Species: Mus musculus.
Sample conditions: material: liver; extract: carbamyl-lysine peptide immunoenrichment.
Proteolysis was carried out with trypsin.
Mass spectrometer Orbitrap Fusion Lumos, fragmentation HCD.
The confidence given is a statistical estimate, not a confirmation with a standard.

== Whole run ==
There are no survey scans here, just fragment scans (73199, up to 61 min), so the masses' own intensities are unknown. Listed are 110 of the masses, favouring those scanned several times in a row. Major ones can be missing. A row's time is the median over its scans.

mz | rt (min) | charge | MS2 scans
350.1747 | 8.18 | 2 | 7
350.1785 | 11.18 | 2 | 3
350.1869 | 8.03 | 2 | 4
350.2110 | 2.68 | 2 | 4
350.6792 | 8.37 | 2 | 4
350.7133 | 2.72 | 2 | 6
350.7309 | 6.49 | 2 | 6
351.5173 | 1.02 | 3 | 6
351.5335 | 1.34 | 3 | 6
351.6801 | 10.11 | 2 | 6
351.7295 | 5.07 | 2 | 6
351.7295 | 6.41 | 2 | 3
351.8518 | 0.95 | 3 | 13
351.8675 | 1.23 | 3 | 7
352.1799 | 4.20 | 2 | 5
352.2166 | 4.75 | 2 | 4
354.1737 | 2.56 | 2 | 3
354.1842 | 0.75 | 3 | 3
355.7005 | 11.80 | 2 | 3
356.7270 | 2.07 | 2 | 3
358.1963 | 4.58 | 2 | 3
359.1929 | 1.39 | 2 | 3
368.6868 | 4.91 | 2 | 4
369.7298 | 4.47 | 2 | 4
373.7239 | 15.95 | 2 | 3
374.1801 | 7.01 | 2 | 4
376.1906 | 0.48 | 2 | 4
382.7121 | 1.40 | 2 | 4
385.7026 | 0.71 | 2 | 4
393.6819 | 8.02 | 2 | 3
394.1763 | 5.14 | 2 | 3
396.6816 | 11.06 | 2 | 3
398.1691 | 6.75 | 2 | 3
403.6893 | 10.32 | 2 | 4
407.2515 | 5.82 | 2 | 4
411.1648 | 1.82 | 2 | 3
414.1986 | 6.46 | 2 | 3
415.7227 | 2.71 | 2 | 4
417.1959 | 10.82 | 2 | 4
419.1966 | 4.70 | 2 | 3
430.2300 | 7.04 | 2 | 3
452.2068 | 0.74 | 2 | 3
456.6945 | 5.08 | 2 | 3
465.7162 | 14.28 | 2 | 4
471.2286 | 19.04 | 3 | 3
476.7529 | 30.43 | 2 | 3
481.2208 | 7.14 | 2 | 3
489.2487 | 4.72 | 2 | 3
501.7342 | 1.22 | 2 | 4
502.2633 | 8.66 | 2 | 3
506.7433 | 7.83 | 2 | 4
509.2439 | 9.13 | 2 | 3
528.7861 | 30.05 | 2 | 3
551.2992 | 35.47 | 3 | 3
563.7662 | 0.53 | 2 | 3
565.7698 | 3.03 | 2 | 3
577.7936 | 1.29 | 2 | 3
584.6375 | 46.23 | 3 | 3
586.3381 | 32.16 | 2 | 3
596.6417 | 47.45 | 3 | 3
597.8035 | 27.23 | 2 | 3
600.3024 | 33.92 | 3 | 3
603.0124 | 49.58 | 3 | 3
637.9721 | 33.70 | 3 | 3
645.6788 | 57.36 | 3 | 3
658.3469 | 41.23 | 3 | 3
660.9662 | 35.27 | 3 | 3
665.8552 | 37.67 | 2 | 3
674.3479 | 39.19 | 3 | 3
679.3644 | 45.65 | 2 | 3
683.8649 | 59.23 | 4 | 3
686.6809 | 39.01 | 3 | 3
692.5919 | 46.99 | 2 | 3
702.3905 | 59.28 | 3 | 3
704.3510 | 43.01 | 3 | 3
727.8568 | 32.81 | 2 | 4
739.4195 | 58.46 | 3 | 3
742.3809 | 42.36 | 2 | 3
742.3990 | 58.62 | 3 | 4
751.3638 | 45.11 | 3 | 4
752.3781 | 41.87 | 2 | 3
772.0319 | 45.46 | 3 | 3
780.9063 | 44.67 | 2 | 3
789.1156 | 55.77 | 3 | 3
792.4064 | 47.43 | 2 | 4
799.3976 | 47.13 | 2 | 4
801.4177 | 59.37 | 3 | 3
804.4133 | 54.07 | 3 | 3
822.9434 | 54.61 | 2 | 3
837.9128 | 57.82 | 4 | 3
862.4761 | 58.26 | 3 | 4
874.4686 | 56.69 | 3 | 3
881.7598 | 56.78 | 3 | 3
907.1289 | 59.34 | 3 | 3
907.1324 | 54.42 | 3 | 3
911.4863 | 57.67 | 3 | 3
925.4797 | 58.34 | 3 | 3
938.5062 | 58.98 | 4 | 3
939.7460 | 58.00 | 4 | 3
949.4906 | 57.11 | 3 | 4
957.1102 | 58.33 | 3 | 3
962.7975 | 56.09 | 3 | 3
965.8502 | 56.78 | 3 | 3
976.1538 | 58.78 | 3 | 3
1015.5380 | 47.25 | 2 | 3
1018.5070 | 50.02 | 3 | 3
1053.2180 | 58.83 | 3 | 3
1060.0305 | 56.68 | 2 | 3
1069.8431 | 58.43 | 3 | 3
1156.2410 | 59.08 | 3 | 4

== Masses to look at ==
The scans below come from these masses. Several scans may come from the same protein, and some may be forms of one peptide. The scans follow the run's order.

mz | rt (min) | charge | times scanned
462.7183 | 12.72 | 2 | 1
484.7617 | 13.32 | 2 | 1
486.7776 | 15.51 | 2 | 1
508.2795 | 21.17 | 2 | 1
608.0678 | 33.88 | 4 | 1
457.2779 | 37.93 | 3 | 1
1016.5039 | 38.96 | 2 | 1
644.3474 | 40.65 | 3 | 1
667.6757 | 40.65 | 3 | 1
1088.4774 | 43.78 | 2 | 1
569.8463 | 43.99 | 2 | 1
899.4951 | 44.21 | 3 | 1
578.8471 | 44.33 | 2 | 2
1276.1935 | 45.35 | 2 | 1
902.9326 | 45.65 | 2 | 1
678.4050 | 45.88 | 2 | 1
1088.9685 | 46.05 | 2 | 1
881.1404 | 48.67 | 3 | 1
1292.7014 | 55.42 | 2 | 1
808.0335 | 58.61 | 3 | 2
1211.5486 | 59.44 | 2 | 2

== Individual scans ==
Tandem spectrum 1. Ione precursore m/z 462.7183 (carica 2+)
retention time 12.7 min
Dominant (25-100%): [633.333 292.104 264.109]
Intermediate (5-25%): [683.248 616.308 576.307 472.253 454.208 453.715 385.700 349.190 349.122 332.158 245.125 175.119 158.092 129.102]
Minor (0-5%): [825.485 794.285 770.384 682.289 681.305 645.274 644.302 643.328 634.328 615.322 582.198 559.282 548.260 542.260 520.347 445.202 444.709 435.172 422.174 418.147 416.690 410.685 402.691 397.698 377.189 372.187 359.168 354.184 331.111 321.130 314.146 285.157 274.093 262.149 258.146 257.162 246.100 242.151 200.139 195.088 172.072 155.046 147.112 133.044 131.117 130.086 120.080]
Candidate sequences:
#1 GN(-nh3)HGNISSR | moderate, 75%
Protein: 3-ketoacyl-CoA thiolase B, peroxisomal (Acaa1b, Q8VCH0), if the peptide is right
Fragment assignments:
mz,ion
155.046,b2
158.092,y1-NH3
172.072,internal GN
175.119,y1
195.088,internal HG
245.125,y2-NH3
262.149,y2
264.109,a3
274.093,b3-H2O
285.157,internal GNI
292.104,b3
321.130,a4
331.111,b4-H2O
332.158,y3-NH3
349.122,b4
349.190,y3
372.187,internal GNIS
377.189,y7-NH3++
385.700,y7++
453.715,precursor-H2O++
454.208,precursor-NH3++
559.282,y5-NH3
576.307,y5
615.322,y6-H2O
616.308,y6-NH3
633.333,y6
645.274,b7-H2O
770.384,y7

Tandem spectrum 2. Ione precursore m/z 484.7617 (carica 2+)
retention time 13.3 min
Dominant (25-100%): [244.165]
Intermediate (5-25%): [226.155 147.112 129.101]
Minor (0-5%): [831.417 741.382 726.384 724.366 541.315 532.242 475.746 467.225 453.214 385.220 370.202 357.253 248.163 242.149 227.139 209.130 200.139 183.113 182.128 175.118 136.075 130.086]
Candidate sequences:
#1 QVQDLHTK | high, 90%
Protein: Protein Hook homolog 1 (Hook1, Q8BIL5)
Fragment assignments:
mz,ion
129.101,y1-H2O
130.086,y1-NH3
147.112,y1
200.139,a2
248.163,y2
385.220,y3
453.214,b4-H2O
724.366,y6-NH3
741.382,y6

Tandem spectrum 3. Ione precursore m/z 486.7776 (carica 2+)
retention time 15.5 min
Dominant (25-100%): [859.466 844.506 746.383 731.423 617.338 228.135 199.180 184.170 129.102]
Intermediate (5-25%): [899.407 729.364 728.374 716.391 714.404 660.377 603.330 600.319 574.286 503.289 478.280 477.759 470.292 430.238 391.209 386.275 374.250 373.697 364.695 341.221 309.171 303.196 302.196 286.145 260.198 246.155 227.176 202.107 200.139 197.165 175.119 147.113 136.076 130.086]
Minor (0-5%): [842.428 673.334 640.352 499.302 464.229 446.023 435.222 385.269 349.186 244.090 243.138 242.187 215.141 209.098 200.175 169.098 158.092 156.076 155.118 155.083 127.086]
Candidate sequences:
#1 LLENEKAR | very high, 99%
Protein: 3-ketoacyl-CoA thiolase B, peroxisomal (Acaa1b, Q8VCH0)
Fragment assignments:
mz,ion
158.092,y1-NH3
175.119,y1
199.180,a2
200.139,internal KA
227.176,b2
246.155,y2
309.171,y5++
364.695,y6-H2O++
373.697,y6++
374.250,y3
391.209,b7-NH3++
430.238,y7++
503.289,y4
600.319,y5-NH3
617.338,y5
728.374,y6-H2O
729.364,y6-NH3
746.383,y6
842.428,y7-NH3
859.466,y7

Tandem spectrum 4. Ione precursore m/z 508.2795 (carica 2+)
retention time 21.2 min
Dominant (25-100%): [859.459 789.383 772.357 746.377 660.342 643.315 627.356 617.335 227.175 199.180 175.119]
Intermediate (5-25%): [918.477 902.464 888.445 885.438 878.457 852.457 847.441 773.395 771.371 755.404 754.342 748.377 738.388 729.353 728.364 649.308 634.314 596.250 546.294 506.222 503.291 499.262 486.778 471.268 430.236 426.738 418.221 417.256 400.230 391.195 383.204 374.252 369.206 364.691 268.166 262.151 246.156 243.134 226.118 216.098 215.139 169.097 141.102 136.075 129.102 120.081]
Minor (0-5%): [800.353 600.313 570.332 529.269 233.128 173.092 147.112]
Relative to scan 3, the neutral mass is about 43.00 Da heavier. Shared peaks include scan 3's b2, y1 and y2. Shifted by that mass: scan 3's y3 to 417.256, y4 to 546.294, y5 to 660.342, y6 to 789.383, y7 to 902.464.
Candidate sequences:
#1 LLENEK(carb)AR | high, 90%
Protein: 3-ketoacyl-CoA thiolase B, peroxisomal (Acaa1b, Q8VCH0)
Fragment assignments:
mz,ion
175.119,y1
199.180,a2
215.139,internal LE-CO
227.175,b2
243.134,internal LE
246.156,y2
400.230,y3-NH3
417.256,y3
529.269,y4-NH3
546.294,y4
643.315,y5-NH3
660.342,y5
771.371,y6-H2O
772.357,y6-NH3
789.383,y6
885.438,y7-NH3
902.464,y7

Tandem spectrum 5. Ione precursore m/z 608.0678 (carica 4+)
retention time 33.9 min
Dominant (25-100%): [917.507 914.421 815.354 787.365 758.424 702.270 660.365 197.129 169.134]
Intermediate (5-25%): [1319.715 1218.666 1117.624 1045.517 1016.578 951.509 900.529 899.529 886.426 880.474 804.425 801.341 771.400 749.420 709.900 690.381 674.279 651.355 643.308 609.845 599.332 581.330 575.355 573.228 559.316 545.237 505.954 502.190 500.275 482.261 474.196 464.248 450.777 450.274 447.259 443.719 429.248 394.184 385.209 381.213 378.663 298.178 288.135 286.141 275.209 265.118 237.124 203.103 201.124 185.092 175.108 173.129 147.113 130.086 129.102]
Candidate sequences:
#1 GC(cam)FHAEIVPVTTTVLNDKGDKK | very high, 99%
Protein: 3-ketoacyl-CoA thiolase B, peroxisomal (Acaa1b, Q8VCH0)
Fragment assignments:
mz,ion
129.102,y1-H2O
130.086,y1-NH3
147.113,y1
169.134,internal VP-CO
173.129,internal VT-CO
175.108,internal TT-CO
185.092,internal TT-H2O
197.129,internal VP
201.124,internal VT
203.103,internal TT
275.209,y2
298.178,internal PVT
429.248,y4-H2O
447.259,y4
474.196,a4
500.275,y9-NH3++
502.190,b4
505.954,y14+++
559.316,y10++
573.228,b5
575.355,y5
609.845,y11++
651.355,y12-H2O++
660.365,y12++
674.279,a6
690.381,y6
702.270,b6
709.900,y13++
749.420,y14-H2O++
758.424,y14++
787.365,a7
804.425,y7
815.354,b7
886.426,a8
914.421,b8
917.507,y8
1016.578,y9
1117.624,y10
1218.666,y11
1319.715,y12

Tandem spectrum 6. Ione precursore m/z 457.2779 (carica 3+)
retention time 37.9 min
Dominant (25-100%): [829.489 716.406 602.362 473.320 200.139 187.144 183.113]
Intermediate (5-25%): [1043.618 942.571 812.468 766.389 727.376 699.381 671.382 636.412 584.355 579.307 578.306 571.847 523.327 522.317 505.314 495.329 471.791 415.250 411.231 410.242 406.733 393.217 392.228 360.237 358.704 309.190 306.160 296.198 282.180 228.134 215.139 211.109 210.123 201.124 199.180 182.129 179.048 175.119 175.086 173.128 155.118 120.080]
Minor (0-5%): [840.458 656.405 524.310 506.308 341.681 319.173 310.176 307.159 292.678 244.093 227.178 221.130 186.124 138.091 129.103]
Candidate sequences:
#1 QVVTLLNELK(cam)R | high, 90%
Protein: 3-ketoacyl-CoA thiolase B, peroxisomal (Acaa1b, Q8VCH0) (or a close relative)
Fragment assignments:
mz,ion
173.128,internal VT-CO
175.119,y1
183.113,internal VT-H2O
187.144,internal TL-CO
199.180,internal LL-CO
200.139,a2
201.124,internal VT
210.123,b2-H2O
211.109,b2-NH3
215.139,internal TL
227.178,internal LL
228.134,b2
244.093,internal NE
292.678,y4-H2O++
309.190,b3-H2O
310.176,b3-NH3
358.704,y5++
360.237,y2
406.733,y6-NH3++
410.242,b4-H2O
415.250,y6++
471.791,y7++
473.320,y3
522.317,y8++
523.327,b5-H2O
524.310,b5-NH3
571.847,y9++
584.355,y4-H2O
602.362,y4
636.412,b6-H2O
699.381,y5-NH3
716.406,y5
812.468,y6-NH3
829.489,y6
942.571,y7
1043.618,y8

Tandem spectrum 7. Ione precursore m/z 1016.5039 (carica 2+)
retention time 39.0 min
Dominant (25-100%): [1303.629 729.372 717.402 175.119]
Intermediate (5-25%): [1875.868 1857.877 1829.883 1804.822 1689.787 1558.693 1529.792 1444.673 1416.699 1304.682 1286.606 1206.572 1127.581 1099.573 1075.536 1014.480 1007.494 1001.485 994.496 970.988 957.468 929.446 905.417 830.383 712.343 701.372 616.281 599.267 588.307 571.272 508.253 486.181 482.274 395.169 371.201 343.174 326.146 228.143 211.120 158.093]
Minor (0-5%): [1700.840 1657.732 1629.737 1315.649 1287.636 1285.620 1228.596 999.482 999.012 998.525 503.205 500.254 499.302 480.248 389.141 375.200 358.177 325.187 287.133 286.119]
Candidate sequences:
#1 ARDC(cam)LIPMGITSENVAER | very high, 99%
Protein: 3-ketoacyl-CoA thiolase B, peroxisomal (Acaa1b, Q8VCH0)
Fragment assignments:
mz,ion
158.093,y1-NH3
175.119,y1
211.120,b2-NH3
228.143,b2
286.119,internal PMG
287.133,y2-NH3
326.146,b3-NH3
343.174,b3
358.177,y3-NH3
375.200,y3
486.181,b4-NH3
500.254,internal PMGIT
503.205,b4
571.272,y5-NH3
588.307,y5
599.267,b5-NH3
616.281,b5
701.372,a6
712.343,b6-NH3
729.372,b6
905.417,y8
929.446,b17++
957.468,b8
1001.485,y9-NH3
1007.494,precursor-H2O++
1014.480,b9
1075.536,y10
1099.573,a10
1127.581,b10
1206.572,y11
1228.596,b11
1285.620,y12-H2O
1286.606,y12-NH3
1303.629,y12
1315.649,b12
1416.699,y13
1444.673,b13
1529.792,y14
1804.822,y16
1829.883,a17
1857.877,b17

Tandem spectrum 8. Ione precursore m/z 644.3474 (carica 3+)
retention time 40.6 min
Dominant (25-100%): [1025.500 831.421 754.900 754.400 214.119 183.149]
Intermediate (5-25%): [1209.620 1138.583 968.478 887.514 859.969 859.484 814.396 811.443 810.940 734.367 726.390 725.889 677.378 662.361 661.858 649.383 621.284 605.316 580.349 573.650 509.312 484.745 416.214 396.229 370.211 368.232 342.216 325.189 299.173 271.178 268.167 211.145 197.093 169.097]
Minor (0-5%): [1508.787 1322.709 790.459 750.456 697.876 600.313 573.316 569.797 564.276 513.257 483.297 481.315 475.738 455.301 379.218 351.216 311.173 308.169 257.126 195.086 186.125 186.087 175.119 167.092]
Candidate sequences:
#1 VNPLGGAIALGHPLGC(cam)TGAR | very high, 99%
Protein: 3-ketoacyl-CoA thiolase B, peroxisomal (Acaa1b, Q8VCH0) (or a close relative)
Fragment assignments:
mz,ion
175.119,y1
183.149,internal PL-CO
186.087,internal GGA
186.125,a2
197.093,b2-NH3
211.145,internal PL
214.119,b2
268.167,internal PLG
299.173,internal LGGA
311.173,b3
325.189,internal NPL
396.229,internal PLGGA
416.214,y8++
475.738,y9-H2O++
484.745,y9++
509.312,internal PLGGAI
513.257,y10++
569.797,y11++
573.316,y18+++
573.650,y18+++ 13C
605.316,y12++
621.284,y6
661.858,y13++
662.361,y13++ 13C
725.889,y15++
726.390,y15++ 13C
734.367,y7
754.400,y16++
754.900,y16++ 13C
810.940,y17++
811.443,y17++ 13C
814.396,y8-NH3
831.421,y8
968.478,y9
1025.500,y10
1138.583,y11
1209.620,y12
1322.709,y13

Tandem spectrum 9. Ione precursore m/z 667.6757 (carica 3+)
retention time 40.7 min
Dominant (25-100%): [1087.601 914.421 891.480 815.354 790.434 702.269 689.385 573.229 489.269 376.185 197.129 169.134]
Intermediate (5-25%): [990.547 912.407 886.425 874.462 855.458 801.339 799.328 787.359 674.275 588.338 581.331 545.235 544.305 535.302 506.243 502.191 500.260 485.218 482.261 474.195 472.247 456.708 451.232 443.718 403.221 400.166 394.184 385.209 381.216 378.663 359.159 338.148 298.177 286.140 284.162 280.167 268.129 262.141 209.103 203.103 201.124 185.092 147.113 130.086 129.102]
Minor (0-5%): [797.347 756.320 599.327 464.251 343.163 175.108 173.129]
Compared with scan 5, the neutral mass is about 428.24 Da lighter. Recurring here: scan 5's b4, b5, b6, b7, b8 and y1. Moved by the same mass: that scan's y6 to 262.141 (y2 here), y7 to 376.185 (y3 here), y8 to 489.269 (y4 here), y9 to 588.338 (y5 here), y10 to 689.385 (y6 here).
Candidate sequences:
#1 GC(cam)FHAEIVPVTTTVLNDK | very high, 99%
Protein: 3-ketoacyl-CoA thiolase B, peroxisomal (Acaa1b, Q8VCH0)
Fragment assignments:
mz,ion
129.102,y1-H2O
130.086,y1-NH3
147.113,y1
169.134,internal VP-CO
173.129,internal VT-CO
175.108,internal TT-CO
185.092,internal TT-H2O
197.129,internal VP
201.124,internal VT
203.103,internal TT
209.103,internal HA
262.141,y2
280.167,internal PVT-H2O
298.177,internal PVT
338.148,internal HAE
343.163,internal LND
359.159,y3-NH3
376.185,y3
403.221,internal VTTT
451.232,internal HAEI
472.247,y4-NH3
474.195,a4
485.218,internal FHAE
489.269,y4
502.191,b4
506.243,b9++
535.302,y10-H2O++
544.305,y10++
545.235,a5
573.229,b5
588.338,y5
674.275,a6
689.385,y6
702.269,b6
787.359,a7
790.434,y7
797.347,b7-H2O
815.354,b7
874.462,y8-NH3
886.425,a8
891.480,y8
914.421,b8
990.547,y9
1087.601,y10

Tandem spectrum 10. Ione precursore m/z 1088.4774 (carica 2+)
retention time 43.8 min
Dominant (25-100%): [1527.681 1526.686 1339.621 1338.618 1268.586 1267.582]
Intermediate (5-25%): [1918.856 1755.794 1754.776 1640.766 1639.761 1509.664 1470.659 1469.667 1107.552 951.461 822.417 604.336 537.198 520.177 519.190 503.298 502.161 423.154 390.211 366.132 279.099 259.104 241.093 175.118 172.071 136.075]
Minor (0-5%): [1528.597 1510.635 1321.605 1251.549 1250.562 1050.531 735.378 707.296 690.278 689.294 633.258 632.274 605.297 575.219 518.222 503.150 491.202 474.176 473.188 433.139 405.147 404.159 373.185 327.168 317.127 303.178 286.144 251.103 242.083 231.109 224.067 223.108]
Candidate sequences:
#1 NGSYDIGMAC(cam)GVESMTLSQR | very high, 99%
Protein: 3-ketoacyl-CoA thiolase B, peroxisomal (Acaa1b, Q8VCH0)
Fragment assignments:
mz,ion
136.075,immonium Y
172.071,b2
175.118,y1
223.108,internal SY-CO
231.109,a3
241.093,b3-H2O
251.103,internal SY
259.104,b3
279.099,internal YD
303.178,y2
317.127,internal C(cam)GV
366.132,internal SYD
373.185,y3-NH3
390.211,y3
404.159,b4-H2O
405.147,b4-NH3
423.154,internal GSYD
503.298,y4
519.190,b5-H2O
520.177,b5-NH3
537.198,b5
604.336,y5
632.274,b6-H2O
633.258,b6-NH3
689.294,b7-H2O
690.278,b7-NH3
707.296,b7
735.378,y6
822.417,y7
951.461,y8
1050.531,y9
1107.552,y10
1250.562,y11-NH3
1267.582,y11
1268.586,y11 13C
1321.605,y12-NH3
1338.618,y12
1339.621,y12 13C
1469.667,y13
1470.659,y13 13C
1509.664,y14-NH3
1526.686,y14
1639.761,y15
1754.776,y16

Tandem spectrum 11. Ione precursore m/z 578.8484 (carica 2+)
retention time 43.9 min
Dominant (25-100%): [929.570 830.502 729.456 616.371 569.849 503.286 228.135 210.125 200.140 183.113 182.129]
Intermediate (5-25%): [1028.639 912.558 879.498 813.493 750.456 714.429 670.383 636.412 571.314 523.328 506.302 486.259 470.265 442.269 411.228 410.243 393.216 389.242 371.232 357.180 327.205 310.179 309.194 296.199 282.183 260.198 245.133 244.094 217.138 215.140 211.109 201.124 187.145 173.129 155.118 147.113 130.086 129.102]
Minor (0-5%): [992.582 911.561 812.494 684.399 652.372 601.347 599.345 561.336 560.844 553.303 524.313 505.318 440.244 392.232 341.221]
Compared with scan 6, the neutral mass is about 213.13 Da lighter. The peaks in common include scan 6's b2. Moved by the same mass: that scan's y2 to 147.113 (y1 here), y4 to 389.242 (y3 here), y5 to 503.286 (y4 here), y6 to 616.371 (y5 here), y7 to 729.456 (y6 here).
Candidate sequences:
#1 QVVTLLNELK | very high, 99%
Protein: 3-ketoacyl-CoA thiolase B, peroxisomal (Acaa1b, Q8VCH0) (or a close relative)
Fragment assignments:
mz,ion
129.102,y1-H2O
130.086,y1-NH3
147.113,y1
173.129,internal VT-CO
183.113,internal VT-H2O
187.145,internal TL-CO
200.140,a2
201.124,internal VT
210.125,b2-H2O
211.109,b2-NH3
215.140,internal TL
228.135,b2
244.094,internal NE
260.198,y2
309.194,b3-H2O
310.179,b3-NH3
327.205,b3
341.221,internal LLN
357.180,internal LNE
371.232,y3-H2O
389.242,y3
410.243,b4-H2O
411.228,b4-NH3
442.269,internal TLLN
470.265,internal LLNE
486.259,y4-NH3
503.286,y4
523.328,b5-H2O
524.313,b5-NH3
569.849,precursor-H2O++
599.345,y5-NH3
616.371,y5
636.412,b6-H2O
729.456,y6
750.456,b7-H2O
812.494,y7-H2O
830.502,y7
879.498,b8-H2O
911.561,y8-H2O
929.570,y8
992.582,b9-H2O
1028.639,y9

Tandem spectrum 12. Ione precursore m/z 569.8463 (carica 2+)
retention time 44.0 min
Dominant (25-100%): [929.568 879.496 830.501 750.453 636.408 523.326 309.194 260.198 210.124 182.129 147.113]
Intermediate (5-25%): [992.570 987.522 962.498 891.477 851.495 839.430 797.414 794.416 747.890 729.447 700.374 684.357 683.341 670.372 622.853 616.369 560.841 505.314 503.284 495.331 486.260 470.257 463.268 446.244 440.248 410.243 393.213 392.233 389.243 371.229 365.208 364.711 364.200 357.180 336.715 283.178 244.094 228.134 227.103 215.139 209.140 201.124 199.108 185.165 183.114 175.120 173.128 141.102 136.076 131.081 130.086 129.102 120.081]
Candidate sequences: no peptide assigned

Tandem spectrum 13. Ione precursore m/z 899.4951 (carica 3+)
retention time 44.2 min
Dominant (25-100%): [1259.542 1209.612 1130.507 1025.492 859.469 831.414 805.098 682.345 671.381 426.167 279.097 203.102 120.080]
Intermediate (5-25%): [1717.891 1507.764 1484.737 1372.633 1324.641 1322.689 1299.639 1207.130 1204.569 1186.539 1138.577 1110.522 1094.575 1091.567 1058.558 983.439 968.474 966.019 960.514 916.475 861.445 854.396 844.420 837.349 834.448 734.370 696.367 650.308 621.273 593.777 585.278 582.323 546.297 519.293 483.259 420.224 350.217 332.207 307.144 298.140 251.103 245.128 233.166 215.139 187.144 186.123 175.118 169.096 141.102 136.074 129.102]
Against scan 8, this peptide measures about 765.44 Da heavier. Shared peaks include scan 8's y6, y7, y8, y9, y10, y11, y12 and y13.
Candidate sequences:
#1 LGIPAEK(cam)VNPLGGAIALGHPLGC(cam)TGAR | moderate, 70%
Protein: 3-ketoacyl-CoA thiolase B, peroxisomal (Acaa1b, Q8VCH0) (or a close relative), if the peptide is right
Fragment assignments:
mz,ion
175.118,y1
298.140,internal PAE
582.323,internal PAEK(cam)V
621.273,y6
696.367,internal PAEK(cam)VN
734.370,y7
805.098,y24+++
831.414,y8
859.469,y18++
916.475,y19++
966.019,y20++
968.474,y9
1025.492,y10
1058.558,y21++
1138.577,y11
1207.130,y24++
1209.612,y12
1322.689,y13
1507.764,y16
1717.891,y18

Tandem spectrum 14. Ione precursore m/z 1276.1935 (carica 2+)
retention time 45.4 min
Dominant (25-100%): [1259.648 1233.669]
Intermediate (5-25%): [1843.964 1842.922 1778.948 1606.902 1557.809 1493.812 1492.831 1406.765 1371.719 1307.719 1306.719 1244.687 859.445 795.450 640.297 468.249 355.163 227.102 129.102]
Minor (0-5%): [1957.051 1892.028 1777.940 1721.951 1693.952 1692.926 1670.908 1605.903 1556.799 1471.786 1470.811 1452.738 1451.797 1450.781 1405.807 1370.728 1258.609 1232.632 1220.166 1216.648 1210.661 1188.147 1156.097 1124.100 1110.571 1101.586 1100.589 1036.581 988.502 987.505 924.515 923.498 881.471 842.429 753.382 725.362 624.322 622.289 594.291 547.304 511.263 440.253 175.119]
Candidate sequences:
#1 LKPEQLGDISVGNVLQP(ox)GAGAIMAR isolated at M+1 | low, 55%
#2 LKPEQLGDISVGNVLQPGAGAIM(ox)AR isolated at M+1 | very low, 20%
#3 LKPEQLGDISVGNVLQ(deam)PGAGAIM(ox)AR | very low, 10%
Protein: 3-ketoacyl-CoA thiolase B, peroxisomal (Acaa1b, Q8VCH0)
Fragment assignments (first sequence):
mz,ion
175.119,y1
859.445,y9
881.471,b8
987.505,y10
988.502,y10 13C
1100.589,y11
1101.586,y11 13C
1370.728,y14
1450.781,b14

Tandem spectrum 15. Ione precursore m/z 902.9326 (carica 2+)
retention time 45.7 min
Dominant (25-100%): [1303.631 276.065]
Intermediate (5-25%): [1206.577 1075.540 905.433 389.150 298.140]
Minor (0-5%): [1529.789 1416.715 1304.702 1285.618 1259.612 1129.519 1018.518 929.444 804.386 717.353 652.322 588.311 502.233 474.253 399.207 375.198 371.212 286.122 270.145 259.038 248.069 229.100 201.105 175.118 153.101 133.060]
Against scan 7, this peptide measures about 227.14 Da lighter. Recurring here: scan 7's y3, y5, y8, y10, y11, y12, y13 and y14. Moved by the same mass: that scan's b4 to 276.065 (b2 here), b6 to 502.233 (b4 here).
Candidate sequences:
#1 DC(cam)LIPMGITSENVAER | very high, 99%
Protein: 3-ketoacyl-CoA thiolase B, peroxisomal (Acaa1b, Q8VCH0)
Fragment assignments:
mz,ion
175.118,y1
201.105,internal PM-CO
229.100,internal PM
248.069,a2
276.065,b2
286.122,internal PMG
375.198,y3
389.150,b3
399.207,internal IPMG
502.233,b4
588.311,y5
652.322,y12++
717.353,y6
804.386,y7
905.433,y8
1018.518,y9
1075.540,y10
1206.577,y11
1285.618,y12-H2O
1303.631,y12
1416.715,y13
1529.789,y14

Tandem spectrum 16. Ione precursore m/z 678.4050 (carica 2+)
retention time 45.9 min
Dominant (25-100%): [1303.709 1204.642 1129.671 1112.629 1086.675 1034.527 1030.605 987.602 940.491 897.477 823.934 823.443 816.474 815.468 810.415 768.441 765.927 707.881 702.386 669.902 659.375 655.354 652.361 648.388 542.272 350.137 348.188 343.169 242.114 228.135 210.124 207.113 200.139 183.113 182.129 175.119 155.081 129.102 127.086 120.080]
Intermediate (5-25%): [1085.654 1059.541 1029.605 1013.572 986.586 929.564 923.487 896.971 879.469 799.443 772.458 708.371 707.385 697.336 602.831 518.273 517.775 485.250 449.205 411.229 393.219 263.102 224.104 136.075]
Against scan 6, the neutral mass is about 14.02 Da lighter. Recurring here: that scan's b2 and y1. Moved by the same mass: scan 6's y5 to 702.386, y6 to 815.468, y8 to 1029.605.
Candidate sequences:
#1 QVVTLLNELK(carb)R | moderate, 75%
Protein: 3-ketoacyl-CoA thiolase B, peroxisomal (Acaa1b, Q8VCH0) (or a close relative), if the peptide is right
Fragment assignments:
mz,ion
175.119,y1
200.139,a2
210.124,b2-H2O
228.135,b2
411.229,b4-NH3
669.902,precursor-NH3++
702.386,y5
815.468,y6
1029.605,y8

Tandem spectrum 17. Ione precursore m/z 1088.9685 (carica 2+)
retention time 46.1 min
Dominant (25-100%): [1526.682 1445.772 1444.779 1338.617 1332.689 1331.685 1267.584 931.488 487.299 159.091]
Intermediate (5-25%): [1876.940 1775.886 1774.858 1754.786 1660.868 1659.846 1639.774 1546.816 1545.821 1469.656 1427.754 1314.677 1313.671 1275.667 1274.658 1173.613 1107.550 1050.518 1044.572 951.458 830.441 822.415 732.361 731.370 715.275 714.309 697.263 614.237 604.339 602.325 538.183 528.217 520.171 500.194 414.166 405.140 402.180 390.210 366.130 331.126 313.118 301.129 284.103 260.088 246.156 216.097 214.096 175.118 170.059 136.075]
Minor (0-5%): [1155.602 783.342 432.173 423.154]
Against scan 10, this peptide measures about 0.98 Da heavier. The peaks in common include scan 10's y9, y10, y11, y12, y13, y14, y15 and y16. Moved by the same mass: scan 10's b3 to 260.088, b5 to 538.183.
Candidate sequences:
#1 N(deam)GSYDIGMAC(cam)GVESMTLSQR | high, 95%
Protein: 3-ketoacyl-CoA thiolase B, peroxisomal (Acaa1b, Q8VCH0)
Fragment assignments:
mz,ion
136.075,immonium Y
175.118,y1
260.088,b3
366.130,internal SYD
390.210,y3
405.140,b4-H2O
423.154,b4
520.171,b5-H2O
538.183,b5
604.339,y5
822.415,y7
951.458,y8
1050.518,y9
1107.550,y10
1267.584,y11
1338.617,y12
1469.656,y13
1526.682,y14
1639.774,y15
1754.786,y16

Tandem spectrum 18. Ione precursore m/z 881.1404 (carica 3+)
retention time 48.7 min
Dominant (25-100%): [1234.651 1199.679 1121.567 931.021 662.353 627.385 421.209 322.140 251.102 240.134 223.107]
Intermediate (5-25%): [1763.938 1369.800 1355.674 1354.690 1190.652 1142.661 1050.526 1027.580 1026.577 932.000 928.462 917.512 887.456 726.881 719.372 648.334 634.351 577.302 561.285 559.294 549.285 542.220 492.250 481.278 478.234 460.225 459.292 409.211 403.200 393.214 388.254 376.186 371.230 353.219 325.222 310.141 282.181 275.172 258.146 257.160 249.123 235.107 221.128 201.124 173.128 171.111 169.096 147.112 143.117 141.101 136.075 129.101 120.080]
Candidate sequences: unidentified

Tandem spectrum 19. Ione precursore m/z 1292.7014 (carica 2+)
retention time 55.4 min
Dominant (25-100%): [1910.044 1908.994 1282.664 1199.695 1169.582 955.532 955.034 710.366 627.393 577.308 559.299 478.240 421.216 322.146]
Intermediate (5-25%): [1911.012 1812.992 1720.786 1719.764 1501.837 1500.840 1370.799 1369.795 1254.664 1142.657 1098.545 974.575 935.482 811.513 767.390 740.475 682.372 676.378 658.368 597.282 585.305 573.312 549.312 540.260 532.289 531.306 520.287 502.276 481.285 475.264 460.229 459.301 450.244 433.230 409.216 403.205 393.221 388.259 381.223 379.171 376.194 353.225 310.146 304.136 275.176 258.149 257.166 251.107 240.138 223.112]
Candidate sequences:
#1 SYAVVGVPPDVMGIGPAYAIPAALQK | very high, 99%
Protein: 3-ketoacyl-CoA thiolase B, peroxisomal (Acaa1b, Q8VCH0) (or a close relative)
Fragment assignments:
mz,ion
223.112,a2
240.138,internal PAA
251.107,b2
257.166,y2-H2O
258.149,y2-NH3
275.176,y2
304.136,b3-H2O
310.146,internal PPD
322.146,b3
353.225,internal VGVP
388.259,y3
393.221,a4
403.205,b4-H2O
409.216,internal VPPD
421.216,b4
459.301,y4
481.285,internal PAALQ
502.276,b5-H2O
520.287,b5
540.260,internal PPDVM
549.312,a6
559.299,b6-H2O
577.308,b6
597.282,internal PPDVMG
627.393,y6
658.368,b7-H2O
676.378,b7
740.475,y7
811.513,y8
955.034,y19++
974.575,y9
1142.657,y11
1199.695,y12
1369.795,y14
1370.799,y14 13C
1500.840,y15
1501.837,y15 13C

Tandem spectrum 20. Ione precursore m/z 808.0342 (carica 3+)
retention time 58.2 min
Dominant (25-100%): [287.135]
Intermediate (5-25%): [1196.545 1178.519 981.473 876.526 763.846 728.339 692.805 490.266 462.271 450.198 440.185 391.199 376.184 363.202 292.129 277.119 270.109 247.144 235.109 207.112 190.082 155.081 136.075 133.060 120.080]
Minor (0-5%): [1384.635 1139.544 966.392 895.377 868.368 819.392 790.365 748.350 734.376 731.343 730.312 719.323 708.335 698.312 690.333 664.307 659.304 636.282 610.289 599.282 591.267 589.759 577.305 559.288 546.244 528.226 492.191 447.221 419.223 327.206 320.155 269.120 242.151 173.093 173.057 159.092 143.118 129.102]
Candidate sequences:
#1 AYGVVSMC(cam)IGTGMGAAAVFEYPGN | very high, 99%
Protein: 3-ketoacyl-CoA thiolase B, peroxisomal (Acaa1b, Q8VCH0) (or a close relative)
Fragment assignments:
mz,ion
120.080,immonium F
133.060,y1
136.075,immonium Y
155.081,internal PG
173.057,y2-NH3
190.082,y2
207.112,a2
235.109,b2
242.151,internal AAV
247.144,internal VF
270.109,y3-NH3
277.119,internal FE
287.135,y3
292.129,b3
363.202,a4
376.184,internal VFE
391.199,b4
447.221,internal AVFE
450.198,y4
462.271,a5
490.266,b5
492.191,internal SMC(cam)I
559.288,b6-H2O
577.305,b6
690.333,b7-H2O
708.335,b7
868.368,b8
981.473,b9
1139.544,b11
1178.519,b12-H2O
1196.545,b12
1384.635,y14

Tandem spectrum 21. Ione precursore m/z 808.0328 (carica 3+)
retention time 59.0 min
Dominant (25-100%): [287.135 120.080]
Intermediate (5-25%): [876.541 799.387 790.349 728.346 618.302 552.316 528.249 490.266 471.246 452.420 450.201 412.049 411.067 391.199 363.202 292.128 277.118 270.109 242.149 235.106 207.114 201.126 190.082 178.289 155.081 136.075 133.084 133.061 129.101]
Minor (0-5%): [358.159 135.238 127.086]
The same precursor as scan 20. The peaks in common include that scan's b2, b3, b4, b5, y1, y2, y3 and y4.
Candidate sequences:
#1 AYGVVSMC(cam)IGTGMGAAAVFEYPGN | high, 90%
Protein: 3-ketoacyl-CoA thiolase B, peroxisomal (Acaa1b, Q8VCH0) (or a close relative)
Fragment assignments:
mz,ion
120.080,immonium F
127.086,internal PG-CO
133.061,y1
136.075,immonium Y
155.081,internal PG
190.082,y2
207.114,a2
235.106,b2
242.149,internal AAV
270.109,y3-NH3
277.118,internal FE
287.135,y3
292.128,b3
363.202,a4
391.199,b4
450.201,y4
490.266,b5

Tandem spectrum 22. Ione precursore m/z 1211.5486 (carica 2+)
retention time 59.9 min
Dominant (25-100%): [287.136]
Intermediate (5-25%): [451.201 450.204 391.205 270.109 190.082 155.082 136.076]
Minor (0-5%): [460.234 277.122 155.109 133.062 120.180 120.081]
Same neutral mass as scan 20, in a different charge state, but 2 min later. Shared peaks include scan 20's b4, y1, y2, y3 and y4.
Candidate sequences:
#1 AYGVVSMC(cam)IGTGMGAAAVFEYPGN | low, 60%
Protein: 3-ketoacyl-CoA thiolase B, peroxisomal (Acaa1b, Q8VCH0) (or a close relative), if the peptide is right
Fragment assignments:
mz,ion
120.081,immonium F
133.062,y1
136.076,immonium Y
155.082,internal PG
190.082,y2
270.109,y3-NH3
277.122,internal FE
287.136,y3
391.205,b4
450.204,y4

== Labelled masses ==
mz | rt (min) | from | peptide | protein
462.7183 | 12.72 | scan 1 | GN(-nh3)HGNISSR (uncertain) | Acaa1b, if the peptide is right
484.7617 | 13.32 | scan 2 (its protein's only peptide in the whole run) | QVQDLHTK | Hook1 (rests on one peptide)
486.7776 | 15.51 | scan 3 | LLENEKAR | Acaa1b
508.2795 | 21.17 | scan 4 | LLENEK(carb)AR | Acaa1b
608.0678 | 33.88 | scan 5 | GC(cam)FHAEIVPVTTTVLNDKGDKK | Acaa1b
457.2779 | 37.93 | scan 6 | QVVTLLNELK(cam)R | Acaa1b (or a close relative)
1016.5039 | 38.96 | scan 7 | ARDC(cam)LIPMGITSENVAER | Acaa1b
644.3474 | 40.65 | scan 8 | VNPLGGAIALGHPLGC(cam)TGAR | Acaa1b (or a close relative)
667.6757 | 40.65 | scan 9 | GC(cam)FHAEIVPVTTTVLNDK | Acaa1b
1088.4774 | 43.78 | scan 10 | NGSYDIGMAC(cam)GVESMTLSQR | Acaa1b
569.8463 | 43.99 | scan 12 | not assigned | -
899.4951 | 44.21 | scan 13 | LGIPAEK(cam)VNPLGGAIALGHPLGC(cam)TGAR (uncertain) | Acaa1b (or a close relative), if the peptide is right
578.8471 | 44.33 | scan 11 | QVVTLLNELK | Acaa1b (or a close relative)
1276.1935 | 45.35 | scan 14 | LKPEQLGDISVGNVLQP(ox)GAGAIMAR isolated at M+1 (modification uncertain) | Acaa1b
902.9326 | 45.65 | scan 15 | DC(cam)LIPMGITSENVAER | Acaa1b
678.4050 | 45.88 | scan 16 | QVVTLLNELK(carb)R (uncertain) | Acaa1b (or a close relative), if the peptide is right
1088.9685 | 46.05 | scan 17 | N(deam)GSYDIGMAC(cam)GVESMTLSQR | Acaa1b
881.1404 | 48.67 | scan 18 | not assigned | -
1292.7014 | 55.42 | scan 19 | SYAVVGVPPDVMGIGPAYAIPAALQK | Acaa1b (or a close relative)
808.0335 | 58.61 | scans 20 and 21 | AYGVVSMC(cam)IGTGMGAAAVFEYPGN | Acaa1b (or a close relative)
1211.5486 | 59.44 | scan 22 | AYGVVSMC(cam)IGTGMGAAAVFEYPGN (uncertain) | Acaa1b (or a close relative), if the peptide is right

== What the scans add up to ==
- Scans 3, 4, 5, 6, 7, 8, 9, 10, 11, 14, 15, 17, 19, 20 and 21: 12 peptides of 3-ketoacyl-CoA thiolase B, peroxisomal (Acaa1b, Q8VCH0). These scans cover residues 78-102, 139-158, 168-191, 217-238, 306-331, 366-396 and 401-424 of its 424 residues. 5 of the peptides could also come from a close relative. Scans 1, 13, 16 and 22 may belong here too.